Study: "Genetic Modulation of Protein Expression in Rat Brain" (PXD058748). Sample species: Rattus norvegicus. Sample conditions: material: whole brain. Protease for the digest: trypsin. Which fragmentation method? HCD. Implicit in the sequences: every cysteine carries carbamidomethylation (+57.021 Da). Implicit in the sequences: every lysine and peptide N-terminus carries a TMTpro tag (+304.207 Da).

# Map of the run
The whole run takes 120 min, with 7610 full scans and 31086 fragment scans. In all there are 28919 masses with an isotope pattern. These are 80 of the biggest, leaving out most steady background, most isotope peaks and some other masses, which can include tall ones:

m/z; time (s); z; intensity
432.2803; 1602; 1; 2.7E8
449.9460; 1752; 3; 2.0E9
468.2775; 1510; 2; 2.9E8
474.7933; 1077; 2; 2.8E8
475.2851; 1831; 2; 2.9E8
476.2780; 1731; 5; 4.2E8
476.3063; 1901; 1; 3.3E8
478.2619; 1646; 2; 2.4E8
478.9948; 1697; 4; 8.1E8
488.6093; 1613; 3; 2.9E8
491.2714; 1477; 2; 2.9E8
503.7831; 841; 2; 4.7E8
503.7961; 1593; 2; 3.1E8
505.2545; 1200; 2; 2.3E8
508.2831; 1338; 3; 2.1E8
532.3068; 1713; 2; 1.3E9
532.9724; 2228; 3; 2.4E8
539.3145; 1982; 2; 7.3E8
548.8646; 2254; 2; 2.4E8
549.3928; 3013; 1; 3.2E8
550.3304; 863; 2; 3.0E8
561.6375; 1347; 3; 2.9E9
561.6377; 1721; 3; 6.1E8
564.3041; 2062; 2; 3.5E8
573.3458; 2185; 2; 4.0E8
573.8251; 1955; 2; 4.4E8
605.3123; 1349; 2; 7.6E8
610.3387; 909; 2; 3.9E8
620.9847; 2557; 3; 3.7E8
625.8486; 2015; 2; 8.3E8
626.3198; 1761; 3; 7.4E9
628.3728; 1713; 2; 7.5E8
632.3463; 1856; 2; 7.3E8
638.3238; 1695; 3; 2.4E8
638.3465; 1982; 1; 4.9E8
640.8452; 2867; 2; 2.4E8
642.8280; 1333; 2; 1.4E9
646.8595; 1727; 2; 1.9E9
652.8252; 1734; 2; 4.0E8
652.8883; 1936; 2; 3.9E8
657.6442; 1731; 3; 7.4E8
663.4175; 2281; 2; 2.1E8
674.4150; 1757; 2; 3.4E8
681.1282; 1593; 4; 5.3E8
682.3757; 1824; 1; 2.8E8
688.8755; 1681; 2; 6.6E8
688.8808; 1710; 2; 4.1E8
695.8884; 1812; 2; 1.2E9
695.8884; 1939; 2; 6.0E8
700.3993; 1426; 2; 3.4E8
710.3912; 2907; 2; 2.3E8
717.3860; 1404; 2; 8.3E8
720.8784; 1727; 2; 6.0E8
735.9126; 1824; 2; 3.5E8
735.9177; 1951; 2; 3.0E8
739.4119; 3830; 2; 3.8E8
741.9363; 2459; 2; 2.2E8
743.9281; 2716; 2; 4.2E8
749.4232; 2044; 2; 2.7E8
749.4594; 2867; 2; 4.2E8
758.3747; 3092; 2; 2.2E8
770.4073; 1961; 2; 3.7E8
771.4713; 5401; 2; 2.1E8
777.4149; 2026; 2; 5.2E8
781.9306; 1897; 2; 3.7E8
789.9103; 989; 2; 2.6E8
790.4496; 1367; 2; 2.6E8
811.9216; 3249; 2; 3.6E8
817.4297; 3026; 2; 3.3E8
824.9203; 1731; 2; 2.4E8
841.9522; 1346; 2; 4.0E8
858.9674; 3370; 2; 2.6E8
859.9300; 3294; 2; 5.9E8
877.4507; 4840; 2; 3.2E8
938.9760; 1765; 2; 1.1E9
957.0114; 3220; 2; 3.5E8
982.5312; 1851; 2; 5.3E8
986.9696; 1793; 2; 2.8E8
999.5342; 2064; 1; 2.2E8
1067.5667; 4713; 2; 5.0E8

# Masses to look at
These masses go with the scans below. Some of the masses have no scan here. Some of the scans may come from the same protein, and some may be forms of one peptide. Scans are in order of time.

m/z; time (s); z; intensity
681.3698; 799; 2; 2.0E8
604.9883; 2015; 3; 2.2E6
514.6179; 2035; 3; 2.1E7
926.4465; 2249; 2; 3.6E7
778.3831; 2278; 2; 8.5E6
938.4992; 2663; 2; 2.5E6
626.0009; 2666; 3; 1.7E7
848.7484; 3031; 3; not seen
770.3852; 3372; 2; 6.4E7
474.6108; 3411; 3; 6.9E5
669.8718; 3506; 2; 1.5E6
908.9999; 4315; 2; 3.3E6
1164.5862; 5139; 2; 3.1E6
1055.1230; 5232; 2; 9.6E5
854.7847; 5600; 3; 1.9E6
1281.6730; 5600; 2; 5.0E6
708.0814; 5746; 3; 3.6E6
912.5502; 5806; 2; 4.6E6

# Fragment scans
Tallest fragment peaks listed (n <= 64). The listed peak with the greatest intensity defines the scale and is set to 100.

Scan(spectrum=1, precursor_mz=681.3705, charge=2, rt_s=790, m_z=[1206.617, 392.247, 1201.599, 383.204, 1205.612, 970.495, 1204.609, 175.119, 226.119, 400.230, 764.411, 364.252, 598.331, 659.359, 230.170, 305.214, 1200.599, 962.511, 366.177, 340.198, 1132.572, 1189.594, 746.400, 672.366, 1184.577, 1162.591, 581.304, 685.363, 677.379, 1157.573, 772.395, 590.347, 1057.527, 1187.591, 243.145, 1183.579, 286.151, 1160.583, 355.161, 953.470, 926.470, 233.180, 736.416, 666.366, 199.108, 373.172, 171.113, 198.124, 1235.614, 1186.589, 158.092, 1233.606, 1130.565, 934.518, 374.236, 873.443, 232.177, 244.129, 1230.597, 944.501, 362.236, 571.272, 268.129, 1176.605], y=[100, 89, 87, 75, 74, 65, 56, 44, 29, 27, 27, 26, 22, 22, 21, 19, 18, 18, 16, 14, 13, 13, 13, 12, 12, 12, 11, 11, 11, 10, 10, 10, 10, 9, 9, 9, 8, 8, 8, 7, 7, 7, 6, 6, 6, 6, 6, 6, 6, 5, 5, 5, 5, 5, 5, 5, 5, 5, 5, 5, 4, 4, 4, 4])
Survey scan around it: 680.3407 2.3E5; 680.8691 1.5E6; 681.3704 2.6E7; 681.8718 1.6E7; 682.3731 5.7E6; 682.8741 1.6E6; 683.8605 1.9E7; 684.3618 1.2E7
Peak identities:
ion	m/z
y1	175.119
y3	400.230
y5	598.331
y6	685.363
y7	772.395
y8	873.443
y9	970.495
b1	392.247
b3	590.347
b4	677.379
b5	764.411
b7	962.511
y1-NH3	158.092
y2-NH3	286.151
y3-NH3	383.204
y5-NH3	581.304
y9-NH3	953.470
b5-H2O	746.400
b7-H2O	944.501
a1	364.252
a5	736.416
a7	934.518
precursor-H2O++	672.366
internal-PT-CO	171.113
internal-PQ-CO	198.124
internal-PT	199.108
internal-PQ	226.119
internal-PTSS	373.172
internal-PTSSPT	571.272
cleaved tag	305.214
Interpretation: SPTSSPTPQR
Probability correct: 99%
Protein: Dynamin-1 (Dnm1, P21575)

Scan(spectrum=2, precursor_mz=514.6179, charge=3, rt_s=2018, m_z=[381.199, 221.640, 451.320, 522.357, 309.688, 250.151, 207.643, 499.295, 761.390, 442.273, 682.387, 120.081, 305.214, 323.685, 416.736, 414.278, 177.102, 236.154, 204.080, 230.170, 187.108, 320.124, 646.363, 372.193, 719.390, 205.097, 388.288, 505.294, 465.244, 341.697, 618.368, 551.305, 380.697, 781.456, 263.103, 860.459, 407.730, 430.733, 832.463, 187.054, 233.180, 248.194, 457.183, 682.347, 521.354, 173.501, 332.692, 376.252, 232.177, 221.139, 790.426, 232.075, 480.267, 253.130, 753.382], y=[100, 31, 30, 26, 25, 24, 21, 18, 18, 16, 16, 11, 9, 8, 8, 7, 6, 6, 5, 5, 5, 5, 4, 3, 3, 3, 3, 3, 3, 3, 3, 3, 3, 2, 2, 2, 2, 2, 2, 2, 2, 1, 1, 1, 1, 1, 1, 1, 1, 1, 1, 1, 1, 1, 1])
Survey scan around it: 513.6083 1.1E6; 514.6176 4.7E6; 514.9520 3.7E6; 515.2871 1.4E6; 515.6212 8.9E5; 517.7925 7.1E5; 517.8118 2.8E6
Peak identities:
ion	m/z
y1	451.320
y2	522.357
y3	682.387
y3++	341.697
y4	781.456
b1	442.273
b1++	221.640
b2	499.295
b2++	250.151
b3	646.363
b3++	323.685
b4	761.390
b4++	381.199
b5	860.459
b5++	430.733
b4-H2O++	372.193
a1	414.278
a3	618.368
a5	832.463
internal-GF-CO	177.102
internal-CA-CO	204.080
internal-GF	205.097
internal-CA	232.075
internal-FD	263.103
internal-GFD	320.124
immonium F	120.081
cleaved tag	305.214
Interpretation: HGFDVCAK
Probability correct: 99%
Protein: Solute carrier family 12 member 5 (Slc12a5, Q63633)

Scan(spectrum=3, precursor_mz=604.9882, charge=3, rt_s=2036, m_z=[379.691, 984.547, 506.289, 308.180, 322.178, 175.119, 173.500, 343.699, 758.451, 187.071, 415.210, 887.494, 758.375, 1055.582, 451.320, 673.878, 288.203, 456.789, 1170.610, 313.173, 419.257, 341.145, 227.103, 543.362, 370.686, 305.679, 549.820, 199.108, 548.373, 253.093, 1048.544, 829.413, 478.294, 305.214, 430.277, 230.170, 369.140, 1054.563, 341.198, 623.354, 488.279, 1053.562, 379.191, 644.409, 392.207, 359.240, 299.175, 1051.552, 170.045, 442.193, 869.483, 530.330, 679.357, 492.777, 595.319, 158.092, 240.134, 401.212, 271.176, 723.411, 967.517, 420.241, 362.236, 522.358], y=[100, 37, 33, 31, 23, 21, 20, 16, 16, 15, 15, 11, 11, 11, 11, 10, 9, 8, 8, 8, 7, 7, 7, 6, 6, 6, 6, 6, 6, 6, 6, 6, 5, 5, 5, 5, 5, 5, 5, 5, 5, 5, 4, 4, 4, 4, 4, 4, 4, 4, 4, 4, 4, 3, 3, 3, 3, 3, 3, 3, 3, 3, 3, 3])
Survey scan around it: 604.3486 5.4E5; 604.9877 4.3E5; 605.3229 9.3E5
Peak identities:
ion	m/z
y1	175.119
y2	288.203
y3	359.240
y4	430.277
y5	543.362
y6	644.409
y7	758.451
y8	887.494
y9	984.547
y9++	492.777
y10	1055.582
y11	1170.610
b1	362.236
b2	419.257
b3	506.289
b4++	322.178
b5	758.375
b5++	379.691
b6	829.413
b6++	415.210
y1-NH3	158.092
y2-NH3	271.176
y8-H2O	869.483
y9-NH3	967.517
b3-H2O	488.279
b4-H2O++	313.173
b5-H2O++	370.686
a3	478.294
internal-DA	187.071
internal-PE-CO	199.108
internal-PE	227.103
internal-HD	253.093
internal-PEN	341.145
internal-PENT	442.193
cleaved tag	305.214
Interpretation: GGSHDAPENTLAAIR
Probability correct: 99%
Protein: Glycerophosphodiester phosphodiesterase 1 (Gde1, Q9JL55)

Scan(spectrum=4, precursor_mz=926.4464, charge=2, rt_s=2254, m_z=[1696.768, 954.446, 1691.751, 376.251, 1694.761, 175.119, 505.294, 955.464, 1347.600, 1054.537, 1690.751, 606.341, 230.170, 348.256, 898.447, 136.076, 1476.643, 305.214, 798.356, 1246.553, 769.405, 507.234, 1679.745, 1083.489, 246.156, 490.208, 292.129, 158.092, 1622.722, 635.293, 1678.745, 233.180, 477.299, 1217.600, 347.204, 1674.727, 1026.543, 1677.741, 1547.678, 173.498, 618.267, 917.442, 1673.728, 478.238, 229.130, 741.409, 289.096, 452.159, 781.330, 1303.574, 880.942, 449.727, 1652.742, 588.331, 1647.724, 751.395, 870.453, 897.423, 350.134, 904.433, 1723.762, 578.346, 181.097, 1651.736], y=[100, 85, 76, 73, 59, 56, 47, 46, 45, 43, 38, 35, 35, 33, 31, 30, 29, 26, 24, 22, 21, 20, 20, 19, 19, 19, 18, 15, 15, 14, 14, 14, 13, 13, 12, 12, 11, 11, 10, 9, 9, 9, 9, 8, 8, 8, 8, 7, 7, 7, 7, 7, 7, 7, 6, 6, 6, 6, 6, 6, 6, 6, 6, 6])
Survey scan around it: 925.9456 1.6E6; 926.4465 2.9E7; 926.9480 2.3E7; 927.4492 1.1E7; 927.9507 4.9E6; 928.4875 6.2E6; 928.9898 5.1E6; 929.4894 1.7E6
Peak identities:
ion	m/z
y1	175.119
y2	246.156
y3	347.204
y4	507.234
y5	635.293
y6	798.356
y7	897.423
y8	954.446
y9	1083.489
y10	1246.553
y11	1347.600
y12	1476.643
b1	376.251
b2	505.294
b3	606.341
b4	769.405
b5	898.447
b6	955.464
b7	1054.537
b8	1217.600
y1-NH3	158.092
y2-NH3	229.130
y4-NH3	490.208
y5-NH3	618.267
y6-NH3	781.330
b3-H2O	588.331
b4-H2O	751.395
a1	348.256
a2	477.299
a3	578.346
a4	741.409
a5	870.453
a7	1026.543
precursor-H2O++	917.442
internal-QC	289.096
internal-YQ	292.129
internal-YEG	350.134
internal-YQC	452.159
immonium Y	136.076
cleaved tag	305.214
Interpretation: AETYEGVYQCTAR
Probability correct: 99%
Protein: Neuronal cell adhesion molecule (Nrcam, P97686)

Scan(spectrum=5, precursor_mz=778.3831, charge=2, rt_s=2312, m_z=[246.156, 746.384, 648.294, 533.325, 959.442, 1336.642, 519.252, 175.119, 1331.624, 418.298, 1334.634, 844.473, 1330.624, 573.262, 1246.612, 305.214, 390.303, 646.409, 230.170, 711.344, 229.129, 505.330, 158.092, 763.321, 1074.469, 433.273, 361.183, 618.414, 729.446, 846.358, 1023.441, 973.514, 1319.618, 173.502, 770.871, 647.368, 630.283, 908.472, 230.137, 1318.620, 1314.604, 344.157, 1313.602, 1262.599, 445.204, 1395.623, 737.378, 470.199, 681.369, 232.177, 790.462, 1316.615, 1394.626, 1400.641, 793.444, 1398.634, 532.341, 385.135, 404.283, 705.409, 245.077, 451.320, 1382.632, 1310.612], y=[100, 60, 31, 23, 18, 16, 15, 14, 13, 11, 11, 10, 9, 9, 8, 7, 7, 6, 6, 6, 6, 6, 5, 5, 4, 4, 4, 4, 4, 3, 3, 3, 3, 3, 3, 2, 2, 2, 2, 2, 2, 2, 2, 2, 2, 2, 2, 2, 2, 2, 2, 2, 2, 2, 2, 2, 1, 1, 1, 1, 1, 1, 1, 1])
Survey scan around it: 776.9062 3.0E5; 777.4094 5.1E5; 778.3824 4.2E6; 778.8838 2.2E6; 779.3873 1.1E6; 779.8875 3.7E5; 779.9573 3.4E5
Peak identities:
ion	m/z
y1	175.119
y2	246.156
y3	361.183
y5	519.252
y6	648.294
y7	763.321
y9	1023.441
b1	418.298
b2	533.325
b3	646.409
b4	793.444
b5	908.472
b9	1310.612
y1-NH3	158.092
y2-NH3	229.129
y3-NH3	344.157
y4-NH3	445.204
y6-H2O	630.283
y8-CH4SO	846.358
y9-CH4SO	959.442
y10-CH4SO	1074.469
b4-CH4SO	729.446
b5-CH4SO	844.473
b6-CH4SO	973.514
b9-CH4SO	1246.612
a1	390.303
a2	505.330
a3	618.414
precursor-CH4SO++	746.384
internal-DE	245.077
cleaved tag	305.214
Interpretation: LDLM[Oxidation]DEGTDAR
Probability correct: 99%
Protein: Dynamin-1 (Dnm1, P21575) (or a close relative)

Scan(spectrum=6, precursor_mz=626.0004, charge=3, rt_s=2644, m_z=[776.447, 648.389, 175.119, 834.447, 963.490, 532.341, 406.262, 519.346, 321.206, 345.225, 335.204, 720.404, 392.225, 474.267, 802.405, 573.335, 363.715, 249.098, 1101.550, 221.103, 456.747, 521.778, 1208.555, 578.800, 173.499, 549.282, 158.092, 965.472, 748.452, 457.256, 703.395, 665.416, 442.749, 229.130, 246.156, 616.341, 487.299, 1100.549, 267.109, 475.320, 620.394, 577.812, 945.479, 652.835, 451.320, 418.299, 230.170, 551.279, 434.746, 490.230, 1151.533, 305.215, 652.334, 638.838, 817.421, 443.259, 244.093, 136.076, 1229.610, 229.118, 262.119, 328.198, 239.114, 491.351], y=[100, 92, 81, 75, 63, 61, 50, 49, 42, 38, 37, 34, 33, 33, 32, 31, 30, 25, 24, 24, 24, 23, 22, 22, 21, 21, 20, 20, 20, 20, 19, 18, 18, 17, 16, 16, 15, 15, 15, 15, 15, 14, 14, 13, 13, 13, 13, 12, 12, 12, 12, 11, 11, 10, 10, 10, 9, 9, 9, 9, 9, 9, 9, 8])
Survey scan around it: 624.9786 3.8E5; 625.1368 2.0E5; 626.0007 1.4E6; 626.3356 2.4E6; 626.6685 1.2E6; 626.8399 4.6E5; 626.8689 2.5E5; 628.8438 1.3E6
Peak identities:
ion	m/z
y1	175.119
y2	246.156
y3	345.225
y4	474.267
y5	573.335
y6	720.404
y7	834.447
y8	963.490
y9	1100.549
b1	406.262
b2	519.346
b3	648.389
b4	776.447
b5++	457.256
b6++	521.778
b7++	578.800
b8++	652.334
y1-NH3	158.092
y2-NH3	229.130
y3-NH3	328.198
y7-NH3	817.421
y8-H2O	945.479
a2	491.351
a3	620.394
a4	748.452
internal-VE	229.118
internal-HE-CO	239.114
internal-EN	244.093
internal-HE-H2O	249.098
internal-NF	262.119
internal-HE	267.109
internal-ENFV	490.230
cleaved tag	305.215
b8++ iso1	652.835
Interpretation: TLEQHENFVEVAR
Probability correct: 99%
Protein: Ankyrin 1 (Ank1, A0A8I5ZJ94)
Likely co-fragmented peptide: IGGHGGEYGEEALQR, charge 3, m/z 626.32; its peaks: b2 475.320, y4 487.299, b3 532.341, y5 616.341, y7 802.405, y8 965.472, y10 1151.533, y11 1208.555

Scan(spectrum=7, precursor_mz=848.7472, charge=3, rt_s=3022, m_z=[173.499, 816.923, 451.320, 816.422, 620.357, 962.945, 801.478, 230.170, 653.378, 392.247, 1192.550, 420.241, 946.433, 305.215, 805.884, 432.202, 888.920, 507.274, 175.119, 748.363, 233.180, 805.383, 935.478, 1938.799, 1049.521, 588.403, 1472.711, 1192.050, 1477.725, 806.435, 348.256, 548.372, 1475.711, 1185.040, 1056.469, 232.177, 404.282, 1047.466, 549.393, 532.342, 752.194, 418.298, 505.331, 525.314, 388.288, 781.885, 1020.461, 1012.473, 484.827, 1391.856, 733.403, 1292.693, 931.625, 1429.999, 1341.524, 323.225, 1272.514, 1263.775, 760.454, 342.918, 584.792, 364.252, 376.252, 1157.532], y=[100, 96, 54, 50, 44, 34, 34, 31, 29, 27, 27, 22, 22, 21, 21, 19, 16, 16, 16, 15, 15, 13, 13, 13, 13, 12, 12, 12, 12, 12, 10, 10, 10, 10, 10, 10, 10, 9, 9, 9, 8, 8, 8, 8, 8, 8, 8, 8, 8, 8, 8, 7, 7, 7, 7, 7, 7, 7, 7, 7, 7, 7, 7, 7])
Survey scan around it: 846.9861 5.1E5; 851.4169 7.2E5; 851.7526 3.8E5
Peak identities:
ion	m/z
y1	451.320
y3	653.378
y6	1012.473
y7++	584.792
y10++	748.363
y11++	805.383
y13++	962.945
y14++	1020.461
b1	392.247
b2	505.331
b3	620.357
b4	806.435
b5	935.478
b6	1049.521
b12++	888.920
b13++	946.433
b15++	1047.466
a1	364.252
cleaved tag	305.215
y11++ iso1	805.884
Interpretation: SLDWENPTEREDDSDK
Probability correct: 99%
Protein: Glycogen debranching enzyme (Agl, A6HVA9)

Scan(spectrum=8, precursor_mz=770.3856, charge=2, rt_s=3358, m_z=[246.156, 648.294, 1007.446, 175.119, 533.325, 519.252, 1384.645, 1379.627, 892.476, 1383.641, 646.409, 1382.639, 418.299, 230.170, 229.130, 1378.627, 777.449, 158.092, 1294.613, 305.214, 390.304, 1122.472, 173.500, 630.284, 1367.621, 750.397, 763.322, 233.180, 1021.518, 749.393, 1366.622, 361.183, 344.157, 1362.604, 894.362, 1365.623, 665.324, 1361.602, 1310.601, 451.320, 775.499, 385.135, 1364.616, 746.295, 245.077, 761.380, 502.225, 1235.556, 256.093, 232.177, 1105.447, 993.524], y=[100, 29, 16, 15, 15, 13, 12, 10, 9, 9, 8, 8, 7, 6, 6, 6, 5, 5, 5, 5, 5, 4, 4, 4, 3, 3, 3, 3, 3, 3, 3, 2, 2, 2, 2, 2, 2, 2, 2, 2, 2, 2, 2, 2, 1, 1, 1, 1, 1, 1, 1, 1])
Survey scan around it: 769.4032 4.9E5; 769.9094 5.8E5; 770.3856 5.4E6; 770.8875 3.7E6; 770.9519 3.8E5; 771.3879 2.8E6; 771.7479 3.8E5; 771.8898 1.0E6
Compared with scan 5, this peptide measures about 16.00 Da lighter. The peaks in common include that scan's b2, b3, y1, y2, y3, y5, y6 and y7. Shifted by that mass: scan 5's b4 to 777.449, b5 to 892.476, b9 to 1294.613, y9 to 1007.446.
Peak identities:
ion	m/z
y1	175.119
y2	246.156
y3	361.183
y5	519.252
y6	648.294
y7	763.322
y8	894.362
y9	1007.446
y10	1122.472
b1	418.299
b2	533.325
b3	646.409
b4	777.449
b5	892.476
b6	1021.518
b9	1294.613
y1-NH3	158.092
y2-NH3	229.130
y3-NH3	344.157
y5-NH3	502.225
y6-H2O	630.284
y7-NH3	746.295
y10-NH3	1105.447
a1	390.304
a6	993.524
precursor-H2O++	761.380
internal-DE	245.077
cleaved tag	305.214
Interpretation: LDLMDEGTDAR
Probability correct: 99%
Protein: Dynamin-1 (Dnm1, P21575) (or a close relative)

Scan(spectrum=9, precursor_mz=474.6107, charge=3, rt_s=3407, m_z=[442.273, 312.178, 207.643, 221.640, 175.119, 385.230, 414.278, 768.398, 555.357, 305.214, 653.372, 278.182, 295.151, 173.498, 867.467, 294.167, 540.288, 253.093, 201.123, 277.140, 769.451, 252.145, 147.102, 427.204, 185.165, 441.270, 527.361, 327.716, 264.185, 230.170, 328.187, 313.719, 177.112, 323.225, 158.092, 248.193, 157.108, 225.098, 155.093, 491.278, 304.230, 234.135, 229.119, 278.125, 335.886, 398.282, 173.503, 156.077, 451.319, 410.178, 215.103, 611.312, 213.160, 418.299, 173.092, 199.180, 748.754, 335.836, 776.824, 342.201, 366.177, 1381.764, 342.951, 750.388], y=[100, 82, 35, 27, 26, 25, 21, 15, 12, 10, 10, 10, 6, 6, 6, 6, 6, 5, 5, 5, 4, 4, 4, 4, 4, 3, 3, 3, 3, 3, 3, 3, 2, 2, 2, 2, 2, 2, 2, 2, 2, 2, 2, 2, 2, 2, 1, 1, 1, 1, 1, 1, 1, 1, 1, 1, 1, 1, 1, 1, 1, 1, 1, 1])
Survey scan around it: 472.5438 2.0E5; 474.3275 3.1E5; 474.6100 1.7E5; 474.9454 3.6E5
Peak identities:
ion	m/z
y1	175.119
y2	312.178
y3	427.204
y4	540.288
y5	653.372
y6	768.398
y7	867.467
b1	442.273
b1++	221.640
b2	555.357
b2++	278.182
b3++	327.716
b4	769.451
b4++	385.230
y1-H2O	157.108
y1-NH3	158.092
y2-H2O	294.167
y2-NH3	295.151
y3-NH3	410.178
y6-H2O	750.388
a1	414.278
a2	527.361
internal-LV-CO	185.165
internal-DL-CO	201.123
internal-LV	213.160
internal-VD	215.103
internal-DH-CO	225.098
internal-DL	229.119
internal-DH	253.093
internal-LVD	328.187
internal-DLL	342.201
internal-LDH	366.177
internal-LVDL	441.270
cleaved tag	305.214
Interpretation: HLVDLLDHR
Probability correct: 99%
Protein: Plakophilin 4 (Pkp4, F1M2K6)

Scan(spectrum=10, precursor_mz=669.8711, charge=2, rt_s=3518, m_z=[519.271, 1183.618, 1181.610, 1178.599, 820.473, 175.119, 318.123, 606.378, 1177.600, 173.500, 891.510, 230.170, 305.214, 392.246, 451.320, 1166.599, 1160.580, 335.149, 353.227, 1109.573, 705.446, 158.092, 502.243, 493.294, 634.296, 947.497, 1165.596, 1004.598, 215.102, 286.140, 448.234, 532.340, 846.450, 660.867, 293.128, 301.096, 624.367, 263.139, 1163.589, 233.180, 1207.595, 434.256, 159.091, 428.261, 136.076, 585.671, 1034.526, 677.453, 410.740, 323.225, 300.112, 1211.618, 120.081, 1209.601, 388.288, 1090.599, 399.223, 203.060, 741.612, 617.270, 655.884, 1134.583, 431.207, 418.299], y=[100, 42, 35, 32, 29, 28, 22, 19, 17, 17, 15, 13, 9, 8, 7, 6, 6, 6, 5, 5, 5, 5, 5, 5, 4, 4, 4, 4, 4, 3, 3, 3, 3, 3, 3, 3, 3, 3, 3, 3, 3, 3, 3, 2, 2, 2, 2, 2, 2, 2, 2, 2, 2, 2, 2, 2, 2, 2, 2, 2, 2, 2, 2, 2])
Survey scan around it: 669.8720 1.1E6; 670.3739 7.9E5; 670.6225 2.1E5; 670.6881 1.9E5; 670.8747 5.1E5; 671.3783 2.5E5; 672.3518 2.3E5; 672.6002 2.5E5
Peak identities:
ion	m/z
y1	175.119
y2	335.149
y3	448.234
y4	519.271
y5	634.296
y7	846.450
y8	947.497
b1	392.246
b2	493.294
b3	606.378
b4	705.446
b5	820.473
b6	891.510
b7	1004.598
y1-NH3	158.092
y2-NH3	318.123
y3-NH3	431.207
y4-NH3	502.243
y5-NH3	617.270
a4	677.453
precursor-H2O++	660.867
internal-VD	215.102
internal-VDA	286.140
internal-LVDA	399.223
cleaved tag	305.214
Interpretation: STLVDALCR
Probability correct: 99%
Protein: Tripeptidyl-peptidase 2 (Tpp2, Q64560)

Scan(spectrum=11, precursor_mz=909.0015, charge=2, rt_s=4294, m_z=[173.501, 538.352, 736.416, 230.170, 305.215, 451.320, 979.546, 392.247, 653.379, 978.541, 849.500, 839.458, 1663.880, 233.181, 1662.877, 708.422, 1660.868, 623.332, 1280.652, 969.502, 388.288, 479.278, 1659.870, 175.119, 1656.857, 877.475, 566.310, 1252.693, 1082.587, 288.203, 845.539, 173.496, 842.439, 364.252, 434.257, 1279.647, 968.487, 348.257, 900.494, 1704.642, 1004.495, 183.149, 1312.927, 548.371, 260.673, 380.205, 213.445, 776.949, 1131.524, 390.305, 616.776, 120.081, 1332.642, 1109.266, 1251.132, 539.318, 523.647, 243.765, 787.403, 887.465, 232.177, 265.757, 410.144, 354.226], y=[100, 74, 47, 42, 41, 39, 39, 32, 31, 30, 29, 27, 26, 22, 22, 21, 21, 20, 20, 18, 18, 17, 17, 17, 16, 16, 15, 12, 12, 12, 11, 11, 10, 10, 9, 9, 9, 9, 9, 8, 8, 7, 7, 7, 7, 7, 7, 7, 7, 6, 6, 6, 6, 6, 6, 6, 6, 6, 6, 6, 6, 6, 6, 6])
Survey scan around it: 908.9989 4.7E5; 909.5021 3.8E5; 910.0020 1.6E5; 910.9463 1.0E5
Peak identities:
ion	m/z
y1	451.320
y2	538.352
y3	653.379
y4	839.458
b1	392.247
b2	479.278
b3	566.310
b4	623.332
b5	736.416
b6	849.500
b7	978.541
b9	1279.647
a1	364.252
a5	708.422
precursor-NH3++	900.494
cleaved tag	305.215
Interpretation: SSSGLLEWDSK
Probability correct: 99%
Protein: Heterogeneous nuclear ribonucleoprotein L (Hnrnpl, F1LQ48)

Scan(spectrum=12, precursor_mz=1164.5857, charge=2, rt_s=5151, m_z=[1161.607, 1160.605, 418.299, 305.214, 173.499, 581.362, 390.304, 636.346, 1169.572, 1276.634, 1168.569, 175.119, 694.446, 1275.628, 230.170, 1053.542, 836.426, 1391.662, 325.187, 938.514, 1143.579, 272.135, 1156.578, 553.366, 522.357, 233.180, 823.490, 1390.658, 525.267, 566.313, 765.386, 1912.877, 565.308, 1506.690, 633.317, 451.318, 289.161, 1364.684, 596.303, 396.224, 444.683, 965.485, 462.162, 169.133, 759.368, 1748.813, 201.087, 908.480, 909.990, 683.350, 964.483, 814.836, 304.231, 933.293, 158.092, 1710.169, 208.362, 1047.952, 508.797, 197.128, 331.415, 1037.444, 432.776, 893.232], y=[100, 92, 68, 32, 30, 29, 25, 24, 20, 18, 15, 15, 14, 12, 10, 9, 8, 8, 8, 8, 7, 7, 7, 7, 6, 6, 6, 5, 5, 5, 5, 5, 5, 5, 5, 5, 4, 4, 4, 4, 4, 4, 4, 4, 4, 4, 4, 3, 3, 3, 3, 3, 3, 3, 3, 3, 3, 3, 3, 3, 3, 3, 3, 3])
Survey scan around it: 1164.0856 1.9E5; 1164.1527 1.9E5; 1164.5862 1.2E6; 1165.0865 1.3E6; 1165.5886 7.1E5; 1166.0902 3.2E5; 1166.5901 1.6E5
Peak identities:
ion	m/z
y1	175.119
y2	289.161
y4	565.308
y5	636.346
y6	765.386
y7	836.426
y8	964.483
y10	1160.605
y11	1275.628
y12	1390.658
b1	418.299
b2	581.362
b3	694.446
b4	823.490
b5	938.514
b6	1053.542
b7	1168.569
b9	1364.684
y1-NH3	158.092
y2-NH3	272.135
y10-NH3	1143.579
a1	390.304
a2	553.366
internal-PV-CO	169.133
internal-PV	197.128
internal-AE	201.087
internal-PVQ	325.187
internal-PVQA	396.224
internal-PVQAE	525.267
internal-PVQAEA	596.303
cleaved tag	305.214
y8 iso1	965.485
y10 iso1	1161.607
b7 iso1	1169.572
y11 iso1	1276.634
y12 iso1	1391.662
Interpretation: LYLEDDDPVQAEAYINR
Probability correct: 99%
Protein: COP9 signalosome complex subunit 4 (Cops4, Q68FS2)

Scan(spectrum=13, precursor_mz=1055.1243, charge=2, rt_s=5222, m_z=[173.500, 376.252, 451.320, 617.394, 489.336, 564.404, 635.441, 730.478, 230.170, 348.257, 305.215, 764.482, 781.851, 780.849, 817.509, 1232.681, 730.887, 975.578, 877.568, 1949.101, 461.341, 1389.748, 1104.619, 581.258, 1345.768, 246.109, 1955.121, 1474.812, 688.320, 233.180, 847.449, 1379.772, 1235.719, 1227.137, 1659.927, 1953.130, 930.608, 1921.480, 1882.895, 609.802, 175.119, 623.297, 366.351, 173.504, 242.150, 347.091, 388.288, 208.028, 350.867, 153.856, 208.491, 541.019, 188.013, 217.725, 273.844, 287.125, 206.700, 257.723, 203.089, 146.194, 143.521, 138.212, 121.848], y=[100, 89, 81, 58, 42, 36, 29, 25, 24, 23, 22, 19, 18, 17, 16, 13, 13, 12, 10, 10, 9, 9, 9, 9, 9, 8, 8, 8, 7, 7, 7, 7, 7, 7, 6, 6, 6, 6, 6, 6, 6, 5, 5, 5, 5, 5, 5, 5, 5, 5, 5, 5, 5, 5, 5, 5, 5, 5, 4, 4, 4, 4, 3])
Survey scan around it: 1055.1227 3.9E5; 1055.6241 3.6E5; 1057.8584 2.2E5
Peak identities:
ion	m/z
y1	451.320
y2	564.404
y3	635.441
y4	764.482
y5	877.568
y8	1235.719
y10	1379.772
b1	376.252
b2	489.336
b3	617.394
b4	730.478
b5	817.509
b7	975.578
b8	1104.619
b9	1232.681
b10	1345.768
b11	1474.812
a1	348.257
a2	461.341
internal-IQ	242.150
internal-SGT	246.109
cleaved tag	305.215
Interpretation: AIQLSGTEQLEALK
Probability correct: 99%
Protein: COP9 signalosome complex subunit 4 (Cops4, Q68FS2)

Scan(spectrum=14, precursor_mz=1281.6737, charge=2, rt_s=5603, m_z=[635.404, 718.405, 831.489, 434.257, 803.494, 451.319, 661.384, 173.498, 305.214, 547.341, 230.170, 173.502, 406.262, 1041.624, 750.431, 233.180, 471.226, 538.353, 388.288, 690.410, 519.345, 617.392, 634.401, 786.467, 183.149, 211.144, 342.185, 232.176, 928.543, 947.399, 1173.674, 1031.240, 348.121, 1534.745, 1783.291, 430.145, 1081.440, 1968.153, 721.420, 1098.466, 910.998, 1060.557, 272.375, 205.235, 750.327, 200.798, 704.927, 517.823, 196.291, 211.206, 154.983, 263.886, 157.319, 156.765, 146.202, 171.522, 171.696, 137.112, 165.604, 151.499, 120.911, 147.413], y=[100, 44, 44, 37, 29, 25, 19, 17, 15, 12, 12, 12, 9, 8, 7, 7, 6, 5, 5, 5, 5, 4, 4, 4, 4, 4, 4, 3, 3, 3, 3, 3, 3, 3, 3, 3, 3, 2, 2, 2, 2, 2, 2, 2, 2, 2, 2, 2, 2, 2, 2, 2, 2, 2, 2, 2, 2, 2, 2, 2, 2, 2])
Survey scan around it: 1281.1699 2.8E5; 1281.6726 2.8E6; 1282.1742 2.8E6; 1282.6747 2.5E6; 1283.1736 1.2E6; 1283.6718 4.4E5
Peak identities:
ion	m/z
y1	451.319
y2	538.353
y3	635.404
y4	750.431
y6	1060.557
b1	434.257
b2	547.341
b3	661.384
b4	718.405
b5	831.489
b6	928.543
b7	1041.624
y3-H2O	617.392
a1	406.262
a2	519.345
a4	690.410
a5	803.494
internal-LP-CO	183.149
internal-LP	211.144
internal-PIM	342.185
internal-MES	348.121
internal-PIME	471.226
cleaved tag	305.214
Interpretation: ELNGLPIMESNYFDPSK
Probability correct: 99%
Protein: NADH dehydrogenase [ubiquinone] 1 beta subcomplex subunit 11, mitochondrial (Ndufb11, A6JZT7)

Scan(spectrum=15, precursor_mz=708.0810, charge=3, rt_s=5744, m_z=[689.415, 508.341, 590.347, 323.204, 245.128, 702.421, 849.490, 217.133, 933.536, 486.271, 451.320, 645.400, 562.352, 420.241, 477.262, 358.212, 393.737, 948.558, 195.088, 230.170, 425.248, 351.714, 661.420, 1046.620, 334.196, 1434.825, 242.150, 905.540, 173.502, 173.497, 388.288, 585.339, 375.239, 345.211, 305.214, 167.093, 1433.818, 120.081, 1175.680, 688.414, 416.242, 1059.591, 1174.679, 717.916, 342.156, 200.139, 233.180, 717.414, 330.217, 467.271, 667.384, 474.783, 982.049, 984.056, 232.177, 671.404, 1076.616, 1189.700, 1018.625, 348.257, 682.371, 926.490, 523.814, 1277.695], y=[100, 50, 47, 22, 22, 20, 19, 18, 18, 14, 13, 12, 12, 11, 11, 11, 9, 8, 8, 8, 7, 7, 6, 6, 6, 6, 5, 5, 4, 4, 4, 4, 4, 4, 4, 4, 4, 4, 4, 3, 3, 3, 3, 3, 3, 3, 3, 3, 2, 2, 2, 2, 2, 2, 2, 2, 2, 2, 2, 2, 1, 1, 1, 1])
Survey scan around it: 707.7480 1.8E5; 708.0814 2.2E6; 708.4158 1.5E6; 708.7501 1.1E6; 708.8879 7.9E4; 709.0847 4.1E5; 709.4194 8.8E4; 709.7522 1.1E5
Peak identities:
ion	m/z
y1	451.320
y2	508.341
y3	645.400
y3++	323.204
y4	702.421
y4++	351.714
y5	849.490
y5++	425.248
y6	948.558
y6++	474.783
y7	1076.616
y8	1189.700
y10	1433.818
y10++	717.414
b1	420.241
b2	477.262
b3	590.347
b4	689.415
b6	933.536
b7	1046.620
b8	1174.679
y7-NH3	1059.591
b4-H2O	671.404
a3	562.352
a4	661.420
a6	905.540
a7	1018.625
internal-GH-CO	167.093
internal-GH	195.088
internal-PF-CO	217.133
internal-LQ	242.150
internal-PF	245.128
internal-FGH	342.156
internal-PFL	358.212
internal-PFLQ	486.271
internal-PFLQV	585.339
immonium F	120.081
cleaved tag	305.214
y10++ iso1	717.916
b8 iso1	1175.680
y10 iso1	1434.825
Interpretation: DGIVPFLQVFGHGK
Probability correct: 99%
Protein: Solute carrier family 12 member 5 (Slc12a5, Q63633)

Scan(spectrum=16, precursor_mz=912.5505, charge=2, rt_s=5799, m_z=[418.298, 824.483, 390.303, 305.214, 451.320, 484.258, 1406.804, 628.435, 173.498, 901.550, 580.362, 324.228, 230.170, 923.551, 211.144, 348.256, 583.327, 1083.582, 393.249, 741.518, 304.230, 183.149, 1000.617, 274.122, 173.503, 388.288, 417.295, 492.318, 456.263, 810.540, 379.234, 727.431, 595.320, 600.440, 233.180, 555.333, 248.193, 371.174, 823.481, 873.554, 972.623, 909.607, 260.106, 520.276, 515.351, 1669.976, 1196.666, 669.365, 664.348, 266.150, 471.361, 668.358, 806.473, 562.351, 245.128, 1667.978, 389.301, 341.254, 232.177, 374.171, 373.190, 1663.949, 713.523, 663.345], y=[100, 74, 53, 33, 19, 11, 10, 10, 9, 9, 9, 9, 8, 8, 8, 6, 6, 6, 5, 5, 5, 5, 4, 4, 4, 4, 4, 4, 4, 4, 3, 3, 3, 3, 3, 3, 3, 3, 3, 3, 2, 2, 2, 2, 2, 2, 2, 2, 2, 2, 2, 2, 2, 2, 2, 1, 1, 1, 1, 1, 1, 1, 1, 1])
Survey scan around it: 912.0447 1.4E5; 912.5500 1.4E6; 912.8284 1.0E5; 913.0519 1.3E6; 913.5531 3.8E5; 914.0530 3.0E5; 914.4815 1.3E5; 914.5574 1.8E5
Peak identities:
ion	m/z
y1	451.320
y2	580.362
y3	727.431
y4	824.483
y5	923.551
y6	1083.582
y7	1196.666
y9	1406.804
b1	418.298
b2	515.351
b3	628.435
b4	741.518
b5	901.550
b6	1000.617
y2-H2O	562.351
y4-H2O	806.473
a1	390.303
a3	600.440
a4	713.523
a5	873.554
a6	972.623
internal-PL-CO	183.149
internal-PL	211.144
internal-PF	245.128
internal-CV	260.106
internal-LC	274.122
internal-PLL	324.228
internal-LCV	373.190
internal-PFE	374.171
internal-PLLC	484.258
internal-PLLCV	583.327
cleaved tag	305.214
Interpretation: IPLLCVPFEK
Probability correct: 99%
Protein: Trafficking protein particle complex subunit 9 (Trappc9, E9PU02)

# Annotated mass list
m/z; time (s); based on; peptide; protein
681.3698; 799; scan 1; SPTSSPTPQR; Dnm1
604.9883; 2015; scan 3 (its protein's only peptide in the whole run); GGSHDAPENTLAAIR; Gde1 (rests on one peptide)
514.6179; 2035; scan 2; HGFDVCAK; Slc12a5
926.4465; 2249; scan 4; AETYEGVYQCTAR; Nrcam
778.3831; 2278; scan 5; LDLM[Oxidation]DEGTDAR; Dnm1 (or a close relative)
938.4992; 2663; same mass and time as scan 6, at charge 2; TLEQHENFVEVAR; Ank1
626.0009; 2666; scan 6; TLEQHENFVEVAR; Ank1
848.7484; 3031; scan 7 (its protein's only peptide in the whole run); SLDWENPTEREDDSDK; Agl (rests on one peptide)
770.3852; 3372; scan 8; LDLMDEGTDAR; Dnm1 (or a close relative)
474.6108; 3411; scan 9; HLVDLLDHR; Pkp4
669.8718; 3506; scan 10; STLVDALCR; Tpp2
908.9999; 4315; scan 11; SSSGLLEWDSK; Hnrnpl
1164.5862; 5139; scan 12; LYLEDDDPVQAEAYINR; Cops4
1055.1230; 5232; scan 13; AIQLSGTEQLEALK; Cops4
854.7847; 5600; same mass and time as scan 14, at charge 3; ELNGLPIMESNYFDPSK; Ndufb11
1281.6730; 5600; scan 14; ELNGLPIMESNYFDPSK; Ndufb11
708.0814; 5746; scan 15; DGIVPFLQVFGHGK; Slc12a5
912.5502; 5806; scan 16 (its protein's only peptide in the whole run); IPLLCVPFEK; Trappc9 (rests on one peptide)

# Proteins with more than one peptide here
- Scans 1, 5 and 8: 2 peptides of Dynamin-1 (Dnm1, P21575). These scans cover residues 207-217 and 774-783 of its 864 residues. 1 of the peptides could also come from a close relative.
- Scans 2 and 15: 2 peptides of Solute carrier family 12 member 5 (Slc12a5, Q63633). These scans cover residues 320-327 and 539-552 of its 1139 residues.
- Scans 12 and 13: 2 peptides of COP9 signalosome complex subunit 4 (Cops4, Q68FS2). These scans cover residues 33-46 and 154-170 of its 406 residues.